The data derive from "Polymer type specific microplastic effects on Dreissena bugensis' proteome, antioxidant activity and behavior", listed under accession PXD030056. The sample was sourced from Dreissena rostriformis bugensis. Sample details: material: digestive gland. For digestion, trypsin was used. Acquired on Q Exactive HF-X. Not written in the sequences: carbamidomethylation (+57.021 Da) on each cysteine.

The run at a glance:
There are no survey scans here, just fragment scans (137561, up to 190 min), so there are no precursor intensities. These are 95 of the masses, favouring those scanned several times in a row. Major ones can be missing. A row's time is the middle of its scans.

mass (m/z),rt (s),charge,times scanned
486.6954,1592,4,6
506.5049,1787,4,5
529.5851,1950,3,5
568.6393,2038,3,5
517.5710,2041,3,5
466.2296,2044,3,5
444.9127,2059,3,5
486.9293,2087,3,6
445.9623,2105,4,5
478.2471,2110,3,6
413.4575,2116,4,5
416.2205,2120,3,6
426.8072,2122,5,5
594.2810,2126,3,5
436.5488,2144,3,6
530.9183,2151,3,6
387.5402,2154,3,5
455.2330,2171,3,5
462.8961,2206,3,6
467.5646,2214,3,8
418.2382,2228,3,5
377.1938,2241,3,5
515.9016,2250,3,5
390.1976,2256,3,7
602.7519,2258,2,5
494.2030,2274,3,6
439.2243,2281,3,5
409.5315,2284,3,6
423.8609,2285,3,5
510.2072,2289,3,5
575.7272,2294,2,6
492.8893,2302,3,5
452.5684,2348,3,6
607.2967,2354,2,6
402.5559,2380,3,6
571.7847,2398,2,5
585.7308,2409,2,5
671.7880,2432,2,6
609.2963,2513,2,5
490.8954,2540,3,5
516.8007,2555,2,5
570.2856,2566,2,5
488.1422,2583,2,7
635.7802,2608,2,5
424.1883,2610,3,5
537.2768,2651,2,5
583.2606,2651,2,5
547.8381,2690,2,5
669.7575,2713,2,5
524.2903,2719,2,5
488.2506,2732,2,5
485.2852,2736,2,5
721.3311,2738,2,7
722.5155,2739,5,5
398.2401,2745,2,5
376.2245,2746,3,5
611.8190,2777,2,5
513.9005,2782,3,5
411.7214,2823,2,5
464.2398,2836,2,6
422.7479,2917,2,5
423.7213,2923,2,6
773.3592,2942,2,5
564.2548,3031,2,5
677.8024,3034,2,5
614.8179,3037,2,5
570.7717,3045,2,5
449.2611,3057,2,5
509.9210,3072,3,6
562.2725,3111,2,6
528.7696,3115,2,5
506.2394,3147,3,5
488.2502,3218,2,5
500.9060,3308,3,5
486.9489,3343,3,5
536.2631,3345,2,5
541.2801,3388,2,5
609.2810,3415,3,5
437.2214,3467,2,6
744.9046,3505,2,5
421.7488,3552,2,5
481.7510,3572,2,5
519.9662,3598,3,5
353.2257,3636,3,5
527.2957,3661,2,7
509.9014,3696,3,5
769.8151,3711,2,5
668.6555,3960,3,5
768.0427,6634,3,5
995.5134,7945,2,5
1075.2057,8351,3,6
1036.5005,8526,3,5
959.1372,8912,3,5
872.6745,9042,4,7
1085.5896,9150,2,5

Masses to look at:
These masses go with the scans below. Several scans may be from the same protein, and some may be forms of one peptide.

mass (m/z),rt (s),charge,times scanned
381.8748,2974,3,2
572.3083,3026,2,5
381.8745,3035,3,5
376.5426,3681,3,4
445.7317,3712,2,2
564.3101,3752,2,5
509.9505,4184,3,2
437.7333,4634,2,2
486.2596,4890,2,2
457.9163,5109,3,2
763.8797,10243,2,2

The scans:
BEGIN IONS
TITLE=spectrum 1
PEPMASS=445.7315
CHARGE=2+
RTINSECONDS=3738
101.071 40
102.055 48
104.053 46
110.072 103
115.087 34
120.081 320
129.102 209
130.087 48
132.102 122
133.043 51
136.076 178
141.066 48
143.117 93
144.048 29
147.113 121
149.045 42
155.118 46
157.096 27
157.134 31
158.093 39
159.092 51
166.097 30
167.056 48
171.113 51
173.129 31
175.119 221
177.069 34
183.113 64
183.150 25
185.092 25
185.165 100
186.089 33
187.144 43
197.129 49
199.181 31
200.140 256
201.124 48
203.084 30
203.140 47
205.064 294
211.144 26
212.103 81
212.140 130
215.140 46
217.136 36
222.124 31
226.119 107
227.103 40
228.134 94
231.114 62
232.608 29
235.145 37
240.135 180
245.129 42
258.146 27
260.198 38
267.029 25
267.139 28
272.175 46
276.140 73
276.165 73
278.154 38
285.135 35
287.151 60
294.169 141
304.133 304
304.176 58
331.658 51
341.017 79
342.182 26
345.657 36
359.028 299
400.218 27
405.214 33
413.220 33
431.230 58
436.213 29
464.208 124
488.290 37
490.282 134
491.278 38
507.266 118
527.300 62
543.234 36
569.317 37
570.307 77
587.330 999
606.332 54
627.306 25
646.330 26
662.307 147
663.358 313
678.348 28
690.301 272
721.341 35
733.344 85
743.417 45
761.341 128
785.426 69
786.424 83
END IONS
Sequence: M[+15.9949]GVPPFAR
Probability correct: 98%
From: Mammalian ependymin-related protein 1 (DPMN_088272, A0A9D4KTT8, Dreissena polymorpha)
Fragment assignments: 104.053 M immonium, 120.081 F immonium, 141.066 b2-CH4SO, 158.093 y1-NH3, 175.119 y1, 177.069 a2, 205.064 b2, 240.135 b3-CH4SO, 276.140 a3, 294.169 y5^2, 304.133 b3, 342.182 internal-PPF, 413.220 internal-PPFA, 490.282 y4, 570.307 y5-NH3, 587.330 y5, 743.417 y7

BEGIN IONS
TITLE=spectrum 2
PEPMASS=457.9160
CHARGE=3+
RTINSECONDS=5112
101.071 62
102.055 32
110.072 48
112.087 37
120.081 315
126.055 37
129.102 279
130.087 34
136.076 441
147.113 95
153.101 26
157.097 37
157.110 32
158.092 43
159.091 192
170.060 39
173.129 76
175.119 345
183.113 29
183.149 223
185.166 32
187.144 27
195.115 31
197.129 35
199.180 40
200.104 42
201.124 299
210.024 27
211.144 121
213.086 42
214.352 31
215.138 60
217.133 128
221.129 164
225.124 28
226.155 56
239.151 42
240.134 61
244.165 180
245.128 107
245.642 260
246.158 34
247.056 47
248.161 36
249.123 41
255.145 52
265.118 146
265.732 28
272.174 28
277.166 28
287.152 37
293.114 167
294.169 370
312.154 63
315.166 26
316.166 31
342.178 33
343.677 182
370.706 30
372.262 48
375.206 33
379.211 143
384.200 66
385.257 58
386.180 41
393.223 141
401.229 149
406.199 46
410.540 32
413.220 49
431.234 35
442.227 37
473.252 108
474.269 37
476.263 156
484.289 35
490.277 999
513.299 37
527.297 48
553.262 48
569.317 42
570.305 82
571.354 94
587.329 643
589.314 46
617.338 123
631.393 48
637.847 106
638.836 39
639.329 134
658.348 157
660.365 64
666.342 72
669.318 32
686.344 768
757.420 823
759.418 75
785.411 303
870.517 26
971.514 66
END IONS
Compared with scan 1, the neutral mass is about 481.28 Da heavier. Shared peaks include that scan's y1, y4, y5 and y5^2. Shifted by that mass: scan 1's b2 to 686.344 (b6 here), b3 to 785.411 (b7 here).
Sequence: PFRPMGVPPFAR
Probability correct: 99%
From: Mammalian ependymin-related protein 1 (DPMN_088272, A0A9D4KTT8, Dreissena polymorpha)
Fragment assignments: 112.087 R-NH3 immonium, 120.081 F immonium, 129.102 internal-GV-CO, 157.097 internal-GV, 157.110 y1-H2O, 158.092 y1-NH3, 175.119 y1, 195.115 internal-PP, 197.129 internal-VP, 217.133 a2, 245.128 b2, 245.642 y4^2, 246.158 y2, 294.169 y5^2, 315.166 b5^2, 316.166 internal-PFA, 343.677 b6^2, 384.200 b3-NH3, 393.223 y3, 401.229 b3, 413.220 internal-PPFA, 442.227 internal-RPMG, 473.252 y4-NH3, 490.277 y4, 570.305 y5-NH3, 587.329 y5, 637.847 y11^2, 658.348 a6, 669.318 b6-NH3, 686.344 b6, 757.420 a7, 785.411 b7, 971.514 y9

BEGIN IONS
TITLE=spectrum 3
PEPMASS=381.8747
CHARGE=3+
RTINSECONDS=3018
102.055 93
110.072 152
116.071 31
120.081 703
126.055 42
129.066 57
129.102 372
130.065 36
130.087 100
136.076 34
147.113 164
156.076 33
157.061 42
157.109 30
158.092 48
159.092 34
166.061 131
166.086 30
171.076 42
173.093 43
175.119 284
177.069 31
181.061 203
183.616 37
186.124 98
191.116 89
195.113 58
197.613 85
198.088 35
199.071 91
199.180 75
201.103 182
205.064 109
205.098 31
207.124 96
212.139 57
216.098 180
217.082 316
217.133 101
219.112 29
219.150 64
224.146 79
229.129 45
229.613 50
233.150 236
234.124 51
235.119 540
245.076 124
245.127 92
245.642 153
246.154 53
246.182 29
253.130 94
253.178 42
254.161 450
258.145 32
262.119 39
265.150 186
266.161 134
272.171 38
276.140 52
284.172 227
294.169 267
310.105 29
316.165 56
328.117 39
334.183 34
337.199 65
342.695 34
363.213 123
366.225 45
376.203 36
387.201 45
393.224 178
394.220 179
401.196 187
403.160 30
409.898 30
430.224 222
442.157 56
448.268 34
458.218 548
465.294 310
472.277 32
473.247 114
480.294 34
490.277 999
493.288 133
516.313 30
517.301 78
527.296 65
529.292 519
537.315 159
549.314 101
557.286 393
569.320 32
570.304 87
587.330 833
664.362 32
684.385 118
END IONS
Compared with scan 1, this peptide measures about 253.15 Da heavier. Shared peaks include that scan's y1, y4, y5 and y5^2. Shifted by that mass: scan 1's b2 to 458.218 (b4 here), b3 to 557.286 (b5 here).
Sequence: RPM[+15.9949]GVPPFAR
Probability correct: 85%
Other candidates: RP[+15.9949]MGVPPFAR (15%)
From: Mammalian ependymin-related protein 1 (DPMN_088272, A0A9D4KTT8, Dreissena polymorpha)
Fragment assignments (top candidate): 120.081 F immonium, 157.109 y1-H2O, 158.092 y1-NH3, 175.119 y1, 177.069 internal-M[+15.9949]G-CO, 191.116 internal-FA-CO, 195.113 internal-PP, 201.103 b3^2, 205.064 internal-M[+15.9949]G, 217.133 internal-PF-CO, 219.112 internal-FA, 229.129 y2-NH3, 229.613 b4^2, 245.127 internal-PF, 245.642 y4^2, 246.154 y2, 254.161 b2, 294.169 y5^2, 316.165 internal-PFA, 337.199 b3-CH4SO, 376.203 b7^2, 393.224 y3, 394.220 b4-CH4SO, 401.196 b3, 430.224 a4, 458.218 b4, 473.247 y4-NH3, 490.277 y4, 493.288 b5-CH4SO, 529.292 a5, 557.286 b5, 570.304 y5-NH3, 587.330 y5

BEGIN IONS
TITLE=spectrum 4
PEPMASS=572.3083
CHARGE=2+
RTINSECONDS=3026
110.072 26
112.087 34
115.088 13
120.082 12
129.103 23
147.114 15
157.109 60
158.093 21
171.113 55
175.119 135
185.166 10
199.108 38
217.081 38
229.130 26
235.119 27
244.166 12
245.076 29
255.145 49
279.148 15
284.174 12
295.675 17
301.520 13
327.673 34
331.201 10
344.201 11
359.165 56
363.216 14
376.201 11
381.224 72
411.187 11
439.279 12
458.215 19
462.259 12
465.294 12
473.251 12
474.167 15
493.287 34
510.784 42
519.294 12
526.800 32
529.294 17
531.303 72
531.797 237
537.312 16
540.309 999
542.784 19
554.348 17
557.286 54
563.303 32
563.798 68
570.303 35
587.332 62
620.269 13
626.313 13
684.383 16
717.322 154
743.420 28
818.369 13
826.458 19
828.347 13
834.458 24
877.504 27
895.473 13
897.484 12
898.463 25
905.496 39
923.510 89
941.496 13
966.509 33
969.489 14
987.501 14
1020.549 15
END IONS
The same neutral mass as scan 3, at another charge and at about the same time. Recurring here: scan 3's b4, b5, b7^2, y1 and y5.
Sequence: RPM[+15.9949]GVPPFAR
Probability correct: 95%
From: Mammalian ependymin-related protein 1 (DPMN_088272, A0A9D4KTT8, Dreissena polymorpha)
Fragment assignments: 112.087 R-NH3 immonium, 120.082 F immonium, 157.109 y1-H2O, 158.093 y1-NH3, 175.119 y1, 229.130 y2-NH3, 279.148 b5^2, 327.673 b6^2, 376.201 b7^2, 458.215 b4, 473.251 y4-NH3, 493.287 b5-CH4SO, 529.294 a5, 540.309 p-CH4SO^2, 557.286 b5, 563.303 p-H2O^2, 563.798 p-NH3^2, 570.303 y5-NH3, 587.332 y5, 743.420 y7, 826.458 y8-CH4SO, 834.458 b8-CH4SO, 898.463 b8, 905.496 b9-CH4SO, 923.510 y9-CH4SO, 969.489 b9, 987.501 y9

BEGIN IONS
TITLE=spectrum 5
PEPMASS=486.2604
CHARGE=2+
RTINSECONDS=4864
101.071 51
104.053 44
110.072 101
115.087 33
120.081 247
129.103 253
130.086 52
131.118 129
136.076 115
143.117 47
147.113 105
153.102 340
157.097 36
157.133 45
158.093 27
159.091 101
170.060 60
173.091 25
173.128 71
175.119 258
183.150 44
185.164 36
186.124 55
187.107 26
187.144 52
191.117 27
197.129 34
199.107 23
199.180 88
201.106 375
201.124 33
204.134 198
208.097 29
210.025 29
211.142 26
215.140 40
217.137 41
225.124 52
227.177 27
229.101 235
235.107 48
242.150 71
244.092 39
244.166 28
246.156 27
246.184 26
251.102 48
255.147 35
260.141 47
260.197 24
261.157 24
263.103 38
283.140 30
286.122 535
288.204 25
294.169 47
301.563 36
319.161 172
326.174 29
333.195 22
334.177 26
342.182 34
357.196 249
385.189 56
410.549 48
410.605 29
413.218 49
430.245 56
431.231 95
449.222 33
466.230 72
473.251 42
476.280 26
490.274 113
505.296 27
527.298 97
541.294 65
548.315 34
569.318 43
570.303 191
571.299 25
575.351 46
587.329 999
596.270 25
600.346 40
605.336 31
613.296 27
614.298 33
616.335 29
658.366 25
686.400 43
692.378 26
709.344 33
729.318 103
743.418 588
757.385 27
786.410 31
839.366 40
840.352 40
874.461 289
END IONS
Compared with scan 2, this peptide measures about 400.22 Da lighter. The peaks in common include scan 2's y1, y2, y4, y5 and y5^2. Moved by the same mass: that scan's b6 to 286.122 (b3 here), b7 to 385.189 (b4 here).
Sequence: PMGVPPFAR
Probability correct: 99%
From: Mammalian ependymin-related protein 1 (DPMN_088272, A0A9D4KTT8, Dreissena polymorpha)
Fragment assignments: 104.053 M immonium, 120.081 F immonium, 129.103 internal-GV-CO, 157.097 internal-GV, 158.093 y1-NH3, 175.119 y1, 197.129 internal-VP, 201.106 a2, 229.101 b2, 246.156 y2, 286.122 b3, 294.169 y5^2, 342.182 internal-PPF, 357.196 a4, 385.189 b4, 413.218 internal-PPFA, 473.251 y4-NH3, 490.274 y4, 570.303 y5-NH3, 587.329 y5, 686.400 y6, 743.418 y7, 874.461 y8

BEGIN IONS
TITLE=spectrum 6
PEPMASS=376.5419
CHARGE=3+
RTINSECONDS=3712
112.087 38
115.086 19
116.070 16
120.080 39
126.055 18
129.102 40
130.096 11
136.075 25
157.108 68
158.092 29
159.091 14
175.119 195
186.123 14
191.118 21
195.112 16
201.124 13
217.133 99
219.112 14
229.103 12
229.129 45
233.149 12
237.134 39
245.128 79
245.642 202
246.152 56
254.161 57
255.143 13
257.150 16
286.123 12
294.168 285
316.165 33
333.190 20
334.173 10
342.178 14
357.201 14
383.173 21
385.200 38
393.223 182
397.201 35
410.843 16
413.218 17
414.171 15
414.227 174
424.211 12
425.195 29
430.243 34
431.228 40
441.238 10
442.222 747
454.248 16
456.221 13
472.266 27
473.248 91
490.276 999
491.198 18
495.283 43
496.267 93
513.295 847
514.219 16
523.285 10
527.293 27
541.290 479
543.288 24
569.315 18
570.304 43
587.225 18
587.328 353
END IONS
Relative to scan 4, the neutral mass is about 16.00 Da lighter. Recurring here: that scan's y1 and y5. Moved by the same mass: scan 4's b4 to 442.222, b5 to 541.290.
Sequence: RPMGVPPFAR
Probability correct: 99%
From: Mammalian ependymin-related protein 1 (DPMN_088272, A0A9D4KTT8, Dreissena polymorpha)
Fragment assignments: 112.087 R-NH3 immonium, 120.080 F immonium, 157.108 y1-H2O, 158.092 y1-NH3, 175.119 y1, 191.118 internal-FA-CO, 195.112 internal-PP, 217.133 internal-PF-CO, 219.112 internal-FA, 229.129 y2-NH3, 237.134 b2-NH3, 245.128 internal-PF, 245.642 y4^2, 246.152 y2, 254.161 b2, 286.123 internal-PMG, 294.168 y5^2, 316.165 internal-PFA, 342.178 internal-PPF, 385.200 b3, 393.223 y3, 413.218 internal-PPFA, 414.227 a4, 424.211 b4-H2O, 425.195 b4-NH3, 442.222 b4, 472.266 y4-H2O, 473.248 y4-NH3, 490.276 y4, 513.295 a5, 541.290 b5, 570.304 y5-NH3, 587.328 y5

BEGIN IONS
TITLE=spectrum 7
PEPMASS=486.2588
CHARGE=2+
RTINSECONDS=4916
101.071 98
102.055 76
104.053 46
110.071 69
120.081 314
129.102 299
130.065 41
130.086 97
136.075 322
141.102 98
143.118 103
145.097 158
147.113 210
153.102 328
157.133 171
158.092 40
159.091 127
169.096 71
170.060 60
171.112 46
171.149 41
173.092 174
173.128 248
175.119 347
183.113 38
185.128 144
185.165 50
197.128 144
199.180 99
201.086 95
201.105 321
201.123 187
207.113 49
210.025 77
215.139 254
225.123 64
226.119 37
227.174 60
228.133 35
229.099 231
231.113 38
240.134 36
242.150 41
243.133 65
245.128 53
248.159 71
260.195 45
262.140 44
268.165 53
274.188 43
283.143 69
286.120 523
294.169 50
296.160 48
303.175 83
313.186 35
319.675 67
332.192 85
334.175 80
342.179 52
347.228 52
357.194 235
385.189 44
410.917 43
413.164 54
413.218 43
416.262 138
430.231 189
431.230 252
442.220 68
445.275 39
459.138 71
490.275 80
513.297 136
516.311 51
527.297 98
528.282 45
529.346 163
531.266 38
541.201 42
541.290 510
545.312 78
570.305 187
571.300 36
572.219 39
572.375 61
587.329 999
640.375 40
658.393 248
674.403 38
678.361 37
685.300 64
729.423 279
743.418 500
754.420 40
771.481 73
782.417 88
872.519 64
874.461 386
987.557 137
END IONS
Same precursor as scan 5. The peaks in common include scan 5's b3, b4, y1, y4, y5, y5^2, y7 and y8.
Sequence: PMGVPPFAR
Probability correct: 99%
From: Mammalian ependymin-related protein 1 (DPMN_088272, A0A9D4KTT8, Dreissena polymorpha)
Fragment assignments: 104.053 M immonium, 120.081 F immonium, 158.092 y1-NH3, 175.119 y1, 201.105 a2, 229.099 b2, 286.120 b3, 294.169 y5^2, 342.179 internal-PPF, 357.194 a4, 385.189 b4, 413.218 internal-PPFA, 490.275 y4, 570.305 y5-NH3, 587.329 y5, 743.418 y7, 874.461 y8

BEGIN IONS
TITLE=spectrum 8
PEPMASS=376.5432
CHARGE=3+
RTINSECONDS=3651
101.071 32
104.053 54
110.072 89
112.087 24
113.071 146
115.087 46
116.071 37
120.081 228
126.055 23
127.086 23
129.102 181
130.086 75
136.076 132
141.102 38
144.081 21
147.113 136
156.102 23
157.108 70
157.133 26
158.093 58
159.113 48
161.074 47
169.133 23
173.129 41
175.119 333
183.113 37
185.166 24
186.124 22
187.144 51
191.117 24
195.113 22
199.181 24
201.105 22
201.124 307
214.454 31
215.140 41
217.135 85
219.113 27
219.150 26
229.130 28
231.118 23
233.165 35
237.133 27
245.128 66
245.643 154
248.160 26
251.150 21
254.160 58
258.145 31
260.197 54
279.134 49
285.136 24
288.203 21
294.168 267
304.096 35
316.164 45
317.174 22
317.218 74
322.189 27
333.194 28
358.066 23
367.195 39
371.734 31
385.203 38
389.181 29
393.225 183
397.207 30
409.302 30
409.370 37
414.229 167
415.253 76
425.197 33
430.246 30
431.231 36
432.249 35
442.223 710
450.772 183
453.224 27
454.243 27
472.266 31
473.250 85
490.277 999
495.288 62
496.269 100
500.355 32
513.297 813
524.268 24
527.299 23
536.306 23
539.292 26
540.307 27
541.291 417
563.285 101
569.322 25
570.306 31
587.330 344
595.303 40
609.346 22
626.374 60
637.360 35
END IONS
The same precursor as scan 6. Shared peaks include scan 6's b4, b5, y1, y3, y4, y4^2, y5 and y5^2.
Sequence: RPMGVPPFAR
Probability correct: 99%
From: Mammalian ependymin-related protein 1 (DPMN_088272, A0A9D4KTT8, Dreissena polymorpha)
Fragment assignments: 104.053 M immonium, 112.087 R-NH3 immonium, 120.081 F immonium, 157.108 y1-H2O, 158.093 y1-NH3, 175.119 y1, 191.117 internal-FA-CO, 195.113 internal-PP, 217.135 internal-PF-CO, 219.113 internal-FA, 229.130 y2-NH3, 237.133 b2-NH3, 245.128 internal-PF, 245.643 y4^2, 254.160 b2, 294.168 y5^2, 316.164 internal-PFA, 367.195 b3-H2O, 385.203 b3, 393.225 y3, 414.229 a4, 425.197 b4-NH3, 442.223 b4, 472.266 y4-H2O, 473.250 y4-NH3, 490.277 y4, 513.297 a5, 524.268 b5-NH3, 541.291 b5, 570.306 y5-NH3, 587.330 y5

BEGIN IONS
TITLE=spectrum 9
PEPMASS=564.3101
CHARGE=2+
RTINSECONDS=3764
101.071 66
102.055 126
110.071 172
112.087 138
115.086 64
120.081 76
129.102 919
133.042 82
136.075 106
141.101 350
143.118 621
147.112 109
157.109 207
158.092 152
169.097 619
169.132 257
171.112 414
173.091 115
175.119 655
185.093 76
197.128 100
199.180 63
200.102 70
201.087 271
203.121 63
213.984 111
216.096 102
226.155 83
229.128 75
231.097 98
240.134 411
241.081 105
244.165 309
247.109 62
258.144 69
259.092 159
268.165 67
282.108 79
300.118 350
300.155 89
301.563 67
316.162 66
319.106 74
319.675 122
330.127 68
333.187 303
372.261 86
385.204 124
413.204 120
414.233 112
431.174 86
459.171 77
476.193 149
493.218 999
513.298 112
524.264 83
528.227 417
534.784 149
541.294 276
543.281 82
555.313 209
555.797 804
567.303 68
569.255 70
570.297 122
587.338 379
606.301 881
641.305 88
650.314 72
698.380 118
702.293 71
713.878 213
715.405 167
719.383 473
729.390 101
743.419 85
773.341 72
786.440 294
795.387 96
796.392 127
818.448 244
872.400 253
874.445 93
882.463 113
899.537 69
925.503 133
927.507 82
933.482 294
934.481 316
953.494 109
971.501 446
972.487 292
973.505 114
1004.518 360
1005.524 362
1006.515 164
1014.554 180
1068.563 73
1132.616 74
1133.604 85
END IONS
Same neutral mass as scan 6, in a different charge state. Shared peaks include that scan's b3, b5, y1 and y5.
Sequence: RPMGVPPFAR
Probability correct: 99%
From: Mammalian ependymin-related protein 1 (DPMN_088272, A0A9D4KTT8, Dreissena polymorpha)
Fragment assignments: 112.087 R-NH3 immonium, 120.081 F immonium, 157.109 y1-H2O, 158.092 y1-NH3, 175.119 y1, 229.128 y2-NH3, 319.675 b6^2, 385.204 b3, 513.298 a5, 524.264 b5-NH3, 541.294 b5, 555.313 p-H2O^2, 555.797 p-NH3^2, 570.297 y5-NH3, 587.338 y5, 743.419 y7, 874.445 y8, 882.463 b8, 925.503 a9, 953.494 b9, 971.501 y9

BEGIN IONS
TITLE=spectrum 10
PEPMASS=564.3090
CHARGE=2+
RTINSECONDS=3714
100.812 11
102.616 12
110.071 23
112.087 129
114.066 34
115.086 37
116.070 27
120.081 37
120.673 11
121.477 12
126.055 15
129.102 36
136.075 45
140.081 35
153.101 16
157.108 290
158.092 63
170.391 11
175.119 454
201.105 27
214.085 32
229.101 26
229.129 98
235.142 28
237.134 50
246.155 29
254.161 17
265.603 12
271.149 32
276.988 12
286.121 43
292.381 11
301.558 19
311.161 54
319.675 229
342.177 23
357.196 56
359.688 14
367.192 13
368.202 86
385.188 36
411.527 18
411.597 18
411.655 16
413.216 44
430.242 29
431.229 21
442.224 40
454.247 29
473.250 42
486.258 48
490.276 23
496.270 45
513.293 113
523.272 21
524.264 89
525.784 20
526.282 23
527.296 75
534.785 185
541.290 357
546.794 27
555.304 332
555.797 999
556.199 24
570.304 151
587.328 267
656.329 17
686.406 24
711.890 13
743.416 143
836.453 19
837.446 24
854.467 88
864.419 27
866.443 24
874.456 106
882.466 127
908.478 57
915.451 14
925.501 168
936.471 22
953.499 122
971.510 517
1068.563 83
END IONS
Same neutral mass as scan 6, at another charge and at about the same time. The peaks in common include that scan's b2, b4, b5, y1, y2, y4 and y5.
Sequence: RPMGVPPFAR
Probability correct: 99%
From: Mammalian ependymin-related protein 1 (DPMN_088272, A0A9D4KTT8, Dreissena polymorpha)
Fragment assignments: 112.087 R-NH3 immonium, 120.081 F immonium, 157.108 y1-H2O, 158.092 y1-NH3, 175.119 y1, 201.105 internal-PM-CO, 229.101 internal-PM, 229.129 y2-NH3, 237.134 b2-NH3, 246.155 y2, 254.161 b2, 271.149 b5^2, 286.121 internal-PMG, 311.161 b6-NH3^2, 319.675 b6^2, 342.177 internal-PPF, 359.688 b7-NH3^2, 367.192 b3-H2O, 368.202 b7^2, 385.188 internal-PMGV, 413.216 internal-PPFA, 442.224 b4, 473.250 y4-NH3, 486.258 y9^2, 490.276 y4, 513.293 a5, 524.264 b5-NH3, 541.290 b5, 555.304 p-H2O^2, 555.797 p-NH3^2, 570.304 y5-NH3, 587.328 y5, 743.416 y7, 854.467 a8, 874.456 y8, 882.466 b8, 925.501 a9, 936.471 b9-NH3, 953.499 b9, 971.510 y9

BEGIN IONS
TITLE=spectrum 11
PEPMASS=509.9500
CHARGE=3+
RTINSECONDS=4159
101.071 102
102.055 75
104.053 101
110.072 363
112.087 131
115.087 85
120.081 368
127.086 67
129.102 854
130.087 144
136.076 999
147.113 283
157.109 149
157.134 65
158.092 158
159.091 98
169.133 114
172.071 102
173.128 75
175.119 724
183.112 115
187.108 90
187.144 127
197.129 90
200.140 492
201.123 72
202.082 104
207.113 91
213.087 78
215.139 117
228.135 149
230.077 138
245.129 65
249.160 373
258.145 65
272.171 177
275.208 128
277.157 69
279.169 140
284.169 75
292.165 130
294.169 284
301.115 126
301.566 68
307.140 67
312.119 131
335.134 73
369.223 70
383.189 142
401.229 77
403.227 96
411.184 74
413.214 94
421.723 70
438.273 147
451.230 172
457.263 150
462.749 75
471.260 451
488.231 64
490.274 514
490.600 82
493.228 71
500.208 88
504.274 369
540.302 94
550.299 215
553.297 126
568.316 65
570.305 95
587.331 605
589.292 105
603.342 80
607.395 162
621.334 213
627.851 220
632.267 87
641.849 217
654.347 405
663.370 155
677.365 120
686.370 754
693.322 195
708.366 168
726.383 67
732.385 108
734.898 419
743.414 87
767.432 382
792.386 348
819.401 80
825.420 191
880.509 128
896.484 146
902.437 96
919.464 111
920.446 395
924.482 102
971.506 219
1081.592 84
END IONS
Compared with scan 2, the neutral mass is about 156.10 Da heavier. Recurring here: that scan's y1, y4, y5, y5^2 and y9. Shifted by that mass, divided by the ion's charge: that scan's b2 to 401.229 (b3 here), b6^2 to 421.723 (b7^2 here).
Sequence: RPFRPMGVPPFAR
Probability correct: 99%
From: Mammalian ependymin-related protein 1 (DPMN_088272, A0A9D4KTT8, Dreissena polymorpha)
Fragment assignments: 104.053 M immonium, 112.087 R-NH3 immonium, 120.081 F immonium, 157.109 y1-H2O, 158.092 y1-NH3, 175.119 y1, 279.169 b4^2, 294.169 y5^2, 401.229 b3, 413.214 b7-NH3^2, 421.723 b7^2, 462.749 b8-NH3^2, 471.260 b8^2, 490.274 y4, 504.274 p-NH3^3, 540.302 b4-NH3, 568.316 b10^2, 570.305 y5-NH3, 587.331 y5, 641.849 b11^2, 677.365 b12^2, 686.370 y12^2, 726.383 y7-NH3, 743.414 y7, 825.420 b7-NH3, 924.482 b8-NH3, 971.506 y9

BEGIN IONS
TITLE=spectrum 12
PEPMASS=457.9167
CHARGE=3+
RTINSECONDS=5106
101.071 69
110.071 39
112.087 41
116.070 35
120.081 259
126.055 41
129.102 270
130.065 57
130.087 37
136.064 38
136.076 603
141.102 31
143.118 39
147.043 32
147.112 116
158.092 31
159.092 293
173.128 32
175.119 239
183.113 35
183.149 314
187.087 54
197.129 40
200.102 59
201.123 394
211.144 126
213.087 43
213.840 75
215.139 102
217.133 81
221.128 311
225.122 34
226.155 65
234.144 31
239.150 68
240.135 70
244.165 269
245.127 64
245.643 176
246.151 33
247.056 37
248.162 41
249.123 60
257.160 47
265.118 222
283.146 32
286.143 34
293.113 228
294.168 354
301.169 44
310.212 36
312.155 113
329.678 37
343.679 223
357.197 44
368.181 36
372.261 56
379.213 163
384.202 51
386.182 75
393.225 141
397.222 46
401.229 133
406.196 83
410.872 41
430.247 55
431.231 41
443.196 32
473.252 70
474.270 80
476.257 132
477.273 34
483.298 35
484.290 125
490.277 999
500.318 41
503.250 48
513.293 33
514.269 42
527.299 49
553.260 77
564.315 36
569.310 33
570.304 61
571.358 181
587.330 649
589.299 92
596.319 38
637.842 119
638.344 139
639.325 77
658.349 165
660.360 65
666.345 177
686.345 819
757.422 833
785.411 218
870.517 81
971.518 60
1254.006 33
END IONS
The same precursor as scan 2 and at about the same time. Recurring here: scan 2's y1, y3, y4, y4^2, y5, y5^2, y9 and y11^2.
Sequence: PFRPMGVPPFAR
Probability correct: 99%
From: Mammalian ependymin-related protein 1 (DPMN_088272, A0A9D4KTT8, Dreissena polymorpha)
Fragment assignments: 112.087 R-NH3 immonium, 120.081 F immonium, 158.092 y1-NH3, 175.119 y1, 217.133 a2, 245.127 b2, 245.643 y4^2, 294.168 y5^2, 343.679 b6^2, 384.202 b3-NH3, 393.225 y3, 401.229 b3, 473.252 y4-NH3, 490.277 y4, 564.315 y10^2, 570.304 y5-NH3, 587.330 y5, 637.842 y11^2, 638.344 y11^2 iso1, 658.349 a6, 686.345 b6, 757.422 a7, 785.411 b7, 971.518 y9

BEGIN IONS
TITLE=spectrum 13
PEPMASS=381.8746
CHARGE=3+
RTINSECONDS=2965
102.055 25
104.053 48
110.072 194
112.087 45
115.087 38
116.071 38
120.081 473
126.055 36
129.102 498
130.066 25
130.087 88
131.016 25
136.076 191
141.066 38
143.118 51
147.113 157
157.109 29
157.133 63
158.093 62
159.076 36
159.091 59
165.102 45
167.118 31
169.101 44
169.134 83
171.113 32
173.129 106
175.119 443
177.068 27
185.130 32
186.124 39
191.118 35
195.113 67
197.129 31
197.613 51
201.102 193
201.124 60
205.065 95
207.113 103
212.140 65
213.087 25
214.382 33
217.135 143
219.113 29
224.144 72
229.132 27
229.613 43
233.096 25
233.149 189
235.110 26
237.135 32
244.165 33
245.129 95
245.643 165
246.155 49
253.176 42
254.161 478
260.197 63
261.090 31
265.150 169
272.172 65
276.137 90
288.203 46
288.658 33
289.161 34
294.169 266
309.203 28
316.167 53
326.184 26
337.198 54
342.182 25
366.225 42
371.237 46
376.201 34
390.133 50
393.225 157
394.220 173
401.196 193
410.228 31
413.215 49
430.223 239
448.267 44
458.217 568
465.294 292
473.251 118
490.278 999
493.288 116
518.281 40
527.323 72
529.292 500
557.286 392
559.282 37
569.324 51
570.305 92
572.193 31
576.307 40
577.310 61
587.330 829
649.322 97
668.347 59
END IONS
The same neutral mass as scan 4, in a different charge state. Shared peaks include that scan's b4, b5, b7^2, y1 and y5.
Sequence: RPM[+15.9949]GVPPFAR
Probability correct: 98%
From: Mammalian ependymin-related protein 1 (DPMN_088272, A0A9D4KTT8, Dreissena polymorpha)
Fragment assignments: 104.053 M immonium, 112.087 R-NH3 immonium, 120.081 F immonium, 157.109 y1-H2O, 158.093 y1-NH3, 167.118 internal-PP-CO, 169.134 internal-VP-CO, 175.119 y1, 177.068 internal-M[+15.9949]G-CO, 191.118 internal-FA-CO, 195.113 internal-PP, 197.129 internal-VP, 201.102 b3^2, 205.065 internal-M[+15.9949]G, 217.135 internal-PF-CO, 219.113 internal-FA, 229.132 y2-NH3, 229.613 b4^2, 237.135 b2-NH3, 245.129 internal-PF, 245.643 y4^2, 246.155 y2, 254.161 b2, 294.169 y5^2, 316.167 internal-PFA, 337.198 b3-CH4SO, 342.182 internal-PPF, 376.201 b7^2, 393.225 y3, 394.220 b4-CH4SO, 401.196 b3, 413.215 internal-PPFA, 430.223 a4, 458.217 b4, 473.251 y4-NH3, 490.278 y4, 493.288 b5-CH4SO, 529.292 a5, 557.286 b5, 570.305 y5-NH3, 587.330 y5

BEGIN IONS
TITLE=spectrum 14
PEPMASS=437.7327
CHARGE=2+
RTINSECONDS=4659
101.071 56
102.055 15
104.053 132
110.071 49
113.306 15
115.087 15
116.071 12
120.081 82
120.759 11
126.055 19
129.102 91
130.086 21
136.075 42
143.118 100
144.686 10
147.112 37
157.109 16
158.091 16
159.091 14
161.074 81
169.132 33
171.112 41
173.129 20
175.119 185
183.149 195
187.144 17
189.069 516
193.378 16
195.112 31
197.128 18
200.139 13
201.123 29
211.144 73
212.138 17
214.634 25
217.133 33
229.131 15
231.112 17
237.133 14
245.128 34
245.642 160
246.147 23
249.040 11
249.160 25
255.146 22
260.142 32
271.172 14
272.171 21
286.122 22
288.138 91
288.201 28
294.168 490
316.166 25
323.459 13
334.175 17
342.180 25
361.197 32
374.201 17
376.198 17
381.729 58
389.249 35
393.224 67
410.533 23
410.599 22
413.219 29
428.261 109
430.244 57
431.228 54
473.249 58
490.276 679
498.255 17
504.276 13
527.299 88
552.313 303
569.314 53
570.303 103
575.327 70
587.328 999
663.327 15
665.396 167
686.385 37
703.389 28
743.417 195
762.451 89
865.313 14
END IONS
Compared with scan 1, the neutral mass is about 16.00 Da lighter. The peaks in common include scan 1's y1, y4, y5, y5^2 and y7. Moved by the same mass: scan 1's b2 to 189.069, b3 to 288.138.
Sequence: MGVPPFAR
Probability correct: 99%
From: Mammalian ependymin-related protein 1 (DPMN_088272, A0A9D4KTT8, Dreissena polymorpha)
Fragment assignments: 104.053 M immonium, 120.081 F immonium, 157.109 y1-H2O, 158.091 y1-NH3, 161.074 a2, 169.132 internal-VP-CO, 175.119 y1, 189.069 b2, 195.112 internal-PP, 197.128 internal-VP, 217.133 internal-PF-CO, 229.131 y2-NH3, 245.128 internal-PF, 245.642 y4^2, 260.142 a3, 288.138 b3, 294.168 y5^2, 316.166 internal-PFA, 342.180 internal-PPF, 376.198 y3-NH3, 393.224 y3, 413.219 internal-PPFA, 473.249 y4-NH3, 490.276 y4, 570.303 y5-NH3, 587.328 y5, 743.417 y7

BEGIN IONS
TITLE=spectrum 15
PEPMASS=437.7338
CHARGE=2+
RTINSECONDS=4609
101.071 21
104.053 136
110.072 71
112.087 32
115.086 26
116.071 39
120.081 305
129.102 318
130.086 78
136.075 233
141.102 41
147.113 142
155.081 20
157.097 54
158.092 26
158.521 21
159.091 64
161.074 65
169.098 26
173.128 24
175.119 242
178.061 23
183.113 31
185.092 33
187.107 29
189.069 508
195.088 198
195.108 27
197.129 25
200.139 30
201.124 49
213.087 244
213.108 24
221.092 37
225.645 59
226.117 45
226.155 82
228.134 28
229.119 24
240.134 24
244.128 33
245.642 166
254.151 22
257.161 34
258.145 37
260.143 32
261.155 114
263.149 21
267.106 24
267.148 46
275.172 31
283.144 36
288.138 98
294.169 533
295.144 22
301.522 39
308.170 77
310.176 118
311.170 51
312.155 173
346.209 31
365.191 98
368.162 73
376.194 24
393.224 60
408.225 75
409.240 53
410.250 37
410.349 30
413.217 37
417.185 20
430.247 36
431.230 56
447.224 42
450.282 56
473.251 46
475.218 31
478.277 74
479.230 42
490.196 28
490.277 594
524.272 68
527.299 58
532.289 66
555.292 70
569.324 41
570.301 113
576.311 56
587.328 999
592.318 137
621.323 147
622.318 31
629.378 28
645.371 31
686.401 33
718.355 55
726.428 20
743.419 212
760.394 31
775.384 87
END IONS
The same precursor as scan 14. Shared peaks include scan 14's b3, y1, y3, y4, y4^2, y5, y5^2 and y7.
Sequence: MGVPPFAR
Probability correct: 99%
From: Mammalian ependymin-related protein 1 (DPMN_088272, A0A9D4KTT8, Dreissena polymorpha)
Fragment assignments: 104.053 M immonium, 112.087 R-NH3 immonium, 120.081 F immonium, 129.102 internal-GV-CO, 157.097 internal-GV, 158.092 y1-NH3, 161.074 a2, 175.119 y1, 189.069 b2, 197.129 internal-VP, 245.642 y4^2, 254.151 internal-GVP, 260.143 a3, 288.138 b3, 294.169 y5^2, 376.194 y3-NH3, 393.224 y3, 413.217 internal-PPFA, 473.251 y4-NH3, 490.277 y4, 570.301 y5-NH3, 587.328 y5, 686.401 y6, 743.419 y7

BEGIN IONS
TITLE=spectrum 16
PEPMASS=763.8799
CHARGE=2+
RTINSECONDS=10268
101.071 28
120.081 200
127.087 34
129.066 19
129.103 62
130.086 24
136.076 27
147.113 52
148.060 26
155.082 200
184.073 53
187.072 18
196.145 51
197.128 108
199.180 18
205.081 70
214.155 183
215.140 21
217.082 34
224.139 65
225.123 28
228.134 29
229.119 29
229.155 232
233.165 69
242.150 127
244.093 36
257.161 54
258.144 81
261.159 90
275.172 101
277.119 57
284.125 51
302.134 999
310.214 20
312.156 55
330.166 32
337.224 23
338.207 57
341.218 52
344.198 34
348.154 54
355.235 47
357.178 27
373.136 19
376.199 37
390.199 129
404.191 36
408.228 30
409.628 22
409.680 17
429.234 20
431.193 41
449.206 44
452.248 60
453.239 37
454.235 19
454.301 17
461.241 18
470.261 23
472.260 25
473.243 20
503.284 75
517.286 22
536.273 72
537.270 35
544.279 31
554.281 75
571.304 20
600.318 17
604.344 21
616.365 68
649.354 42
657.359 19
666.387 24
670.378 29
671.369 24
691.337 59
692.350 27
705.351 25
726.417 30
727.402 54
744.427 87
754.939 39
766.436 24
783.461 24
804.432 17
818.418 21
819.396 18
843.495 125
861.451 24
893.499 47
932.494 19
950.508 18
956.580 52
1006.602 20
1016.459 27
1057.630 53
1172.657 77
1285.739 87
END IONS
Sequence: FLFEATIGAAGFPGE
Probability correct: 99%
From: Mammalian ependymin-related protein 1 (DPMN_088272, A0A9D4KTT8, Dreissena polymorpha)
Fragment assignments: 120.081 F immonium, 148.060 y1, 187.072 y2-H2O, 205.081 y2, 233.165 a2, 242.150 internal-IGA, 261.159 b2, 284.125 y3-H2O, 302.134 y3, 348.154 internal-FEA, 390.199 internal-LFE, 408.228 b3, 431.193 y4-H2O, 449.206 y4, 461.241 internal-LFEA, 537.270 b4, 691.337 b6-H2O, 804.432 b7-H2O, 861.451 b8-H2O, 932.494 b9-H2O, 950.508 b9

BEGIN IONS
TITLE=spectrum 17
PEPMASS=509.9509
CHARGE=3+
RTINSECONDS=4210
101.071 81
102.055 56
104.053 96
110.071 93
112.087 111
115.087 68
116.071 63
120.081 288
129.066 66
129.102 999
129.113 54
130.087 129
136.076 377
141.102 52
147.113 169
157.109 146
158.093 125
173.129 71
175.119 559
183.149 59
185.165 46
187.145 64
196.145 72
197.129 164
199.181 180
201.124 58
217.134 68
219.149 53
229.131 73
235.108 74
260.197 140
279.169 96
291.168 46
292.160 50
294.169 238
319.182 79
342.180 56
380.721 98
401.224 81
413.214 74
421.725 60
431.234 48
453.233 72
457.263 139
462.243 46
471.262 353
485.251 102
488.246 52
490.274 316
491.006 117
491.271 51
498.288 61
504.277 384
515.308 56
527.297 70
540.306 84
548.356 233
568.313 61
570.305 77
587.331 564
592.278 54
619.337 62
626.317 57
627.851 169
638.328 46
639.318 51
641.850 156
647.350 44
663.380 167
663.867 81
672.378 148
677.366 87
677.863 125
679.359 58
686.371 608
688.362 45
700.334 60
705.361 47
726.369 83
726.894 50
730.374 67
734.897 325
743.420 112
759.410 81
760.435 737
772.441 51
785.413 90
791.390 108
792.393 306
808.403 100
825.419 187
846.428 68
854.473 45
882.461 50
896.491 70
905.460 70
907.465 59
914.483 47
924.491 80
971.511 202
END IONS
The same precursor as scan 11. Shared peaks include that scan's b12^2, y1, y4, y5, y5^2, y7, y9 and y12^2.
Sequence: RPFRPMGVPPFAR
Probability correct: 99%
From: Mammalian ependymin-related protein 1 (DPMN_088272, A0A9D4KTT8, Dreissena polymorpha)
Fragment assignments: 104.053 M immonium, 112.087 R-NH3 immonium, 120.081 F immonium, 129.113 a1, 157.109 y1-H2O, 158.093 y1-NH3, 175.119 y1, 229.131 y2-NH3, 279.169 b4^2, 294.169 y5^2, 319.182 b5-NH3^2, 342.180 internal-PPF, 401.224 b3, 413.214 b7-NH3^2, 421.725 b7^2, 471.262 b8^2, 490.274 y4, 504.277 p-NH3^3, 540.306 b4-NH3, 568.313 b10^2, 570.305 y5-NH3, 587.331 y5, 641.850 b11^2, 677.366 b12^2, 677.863 y12-NH3^2, 686.371 y12^2, 743.420 y7, 785.413 b6, 825.419 b7-NH3, 924.491 b8-NH3, 971.511 y9

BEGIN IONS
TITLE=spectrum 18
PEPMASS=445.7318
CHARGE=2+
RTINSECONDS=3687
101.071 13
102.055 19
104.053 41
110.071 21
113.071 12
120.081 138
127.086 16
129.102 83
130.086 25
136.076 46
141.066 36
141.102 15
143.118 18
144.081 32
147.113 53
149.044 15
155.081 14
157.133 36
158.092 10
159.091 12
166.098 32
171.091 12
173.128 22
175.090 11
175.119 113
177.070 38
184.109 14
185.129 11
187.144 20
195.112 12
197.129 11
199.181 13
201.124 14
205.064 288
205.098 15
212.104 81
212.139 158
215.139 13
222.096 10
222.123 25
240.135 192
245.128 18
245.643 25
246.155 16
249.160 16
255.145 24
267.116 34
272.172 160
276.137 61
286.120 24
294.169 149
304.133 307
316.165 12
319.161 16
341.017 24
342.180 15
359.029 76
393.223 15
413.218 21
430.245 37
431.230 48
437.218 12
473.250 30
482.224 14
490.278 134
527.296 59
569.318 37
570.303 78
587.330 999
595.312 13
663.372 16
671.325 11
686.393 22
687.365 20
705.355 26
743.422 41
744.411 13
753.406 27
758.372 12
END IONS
The same precursor as scan 1. The peaks in common include that scan's b2, b3, y1, y4, y5, y5^2 and y7.
Sequence: M[+15.9949]GVPPFAR
Probability correct: 99%
From: Mammalian ependymin-related protein 1 (DPMN_088272, A0A9D4KTT8, Dreissena polymorpha)
Fragment assignments: 104.053 M immonium, 120.081 F immonium, 141.066 b2-CH4SO, 158.092 y1-NH3, 175.119 y1, 177.070 a2, 195.112 internal-PP, 197.129 internal-VP, 205.064 b2, 240.135 b3-CH4SO, 245.128 internal-PF, 245.643 y4^2, 246.155 y2, 276.137 a3, 286.120 b3-H2O, 294.169 y5^2, 304.133 b3, 316.165 internal-PFA, 342.180 internal-PPF, 393.223 y3, 413.218 internal-PPFA, 437.218 p-NH3^2, 473.250 y4-NH3, 490.278 y4, 570.303 y5-NH3, 587.330 y5, 686.393 y6, 743.422 y7

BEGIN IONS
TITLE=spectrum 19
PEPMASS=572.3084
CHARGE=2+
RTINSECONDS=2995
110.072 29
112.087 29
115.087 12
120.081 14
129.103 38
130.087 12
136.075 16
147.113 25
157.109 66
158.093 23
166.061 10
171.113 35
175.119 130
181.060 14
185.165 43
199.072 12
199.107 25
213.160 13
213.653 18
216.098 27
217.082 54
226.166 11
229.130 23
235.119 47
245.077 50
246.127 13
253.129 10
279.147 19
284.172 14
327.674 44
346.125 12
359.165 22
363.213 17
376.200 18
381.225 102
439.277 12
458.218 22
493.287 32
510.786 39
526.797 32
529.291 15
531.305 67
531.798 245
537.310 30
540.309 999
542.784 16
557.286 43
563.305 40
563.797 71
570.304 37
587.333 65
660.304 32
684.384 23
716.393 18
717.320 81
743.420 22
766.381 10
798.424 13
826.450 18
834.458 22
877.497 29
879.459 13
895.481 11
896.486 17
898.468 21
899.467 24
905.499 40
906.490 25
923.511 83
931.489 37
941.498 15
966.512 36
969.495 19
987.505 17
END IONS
Same neutral mass as scan 3, at another charge and at about the same time. The peaks in common include that scan's b4, b5, b7^2, y1 and y5.
Sequence: RPM[+15.9949]GVPPFAR
Probability correct: 80%
Other candidates: RP[+15.9949]MGVPPFAR (20%)
From: Mammalian ependymin-related protein 1 (DPMN_088272, A0A9D4KTT8, Dreissena polymorpha)
Fragment assignments (top candidate): 112.087 R-NH3 immonium, 120.081 F immonium, 157.109 y1-H2O, 158.093 y1-NH3, 175.119 y1, 226.166 a2, 229.130 y2-NH3, 279.147 b5^2, 327.674 b6^2, 376.200 b7^2, 458.218 b4, 493.287 b5-CH4SO, 529.291 a5, 540.309 p-CH4SO^2, 557.286 b5, 563.305 p-H2O^2, 563.797 p-NH3^2, 570.304 y5-NH3, 587.333 y5, 743.420 y7, 834.458 b8-CH4SO, 898.468 b8, 905.499 b9-CH4SO, 923.511 y9-CH4SO, 941.498 a9, 969.495 b9, 987.505 y9

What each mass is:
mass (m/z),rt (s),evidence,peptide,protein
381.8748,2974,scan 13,RPM[+15.9949]GVPPFAR,Mammalian ependymin-related protein 1 (A0A9D4KTT8)
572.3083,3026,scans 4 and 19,RPM[+15.9949]GVPPFAR,Mammalian ependymin-related protein 1 (A0A9D4KTT8)
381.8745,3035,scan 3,RPM[+15.9949]GVPPFAR (site uncertain),Mammalian ependymin-related protein 1 (A0A9D4KTT8)
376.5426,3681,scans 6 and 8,RPMGVPPFAR,Mammalian ependymin-related protein 1 (A0A9D4KTT8)
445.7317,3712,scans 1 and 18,M[+15.9949]GVPPFAR,Mammalian ependymin-related protein 1 (A0A9D4KTT8)
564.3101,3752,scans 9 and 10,RPMGVPPFAR,Mammalian ependymin-related protein 1 (A0A9D4KTT8)
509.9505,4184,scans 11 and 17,RPFRPMGVPPFAR,Mammalian ependymin-related protein 1 (A0A9D4KTT8)
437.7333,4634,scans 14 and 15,MGVPPFAR,Mammalian ependymin-related protein 1 (A0A9D4KTT8)
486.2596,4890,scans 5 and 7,PMGVPPFAR,Mammalian ependymin-related protein 1 (A0A9D4KTT8)
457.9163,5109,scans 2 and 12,PFRPMGVPPFAR,Mammalian ependymin-related protein 1 (A0A9D4KTT8)
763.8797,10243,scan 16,FLFEATIGAAGFPGE,Mammalian ependymin-related protein 1 (A0A9D4KTT8)

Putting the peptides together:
- Scans 1, 2, 3, 4, 5, 6, 7, 8, 9, 10, 11, 12, 13, 14, 15, 16, 17, 18 and 19: 6 peptides of Mammalian ependymin-related protein 1 (DPMN_088272, A0A9D4KTT8, Dreissena polymorpha). These scans cover residues 99-126 of its 150 residues.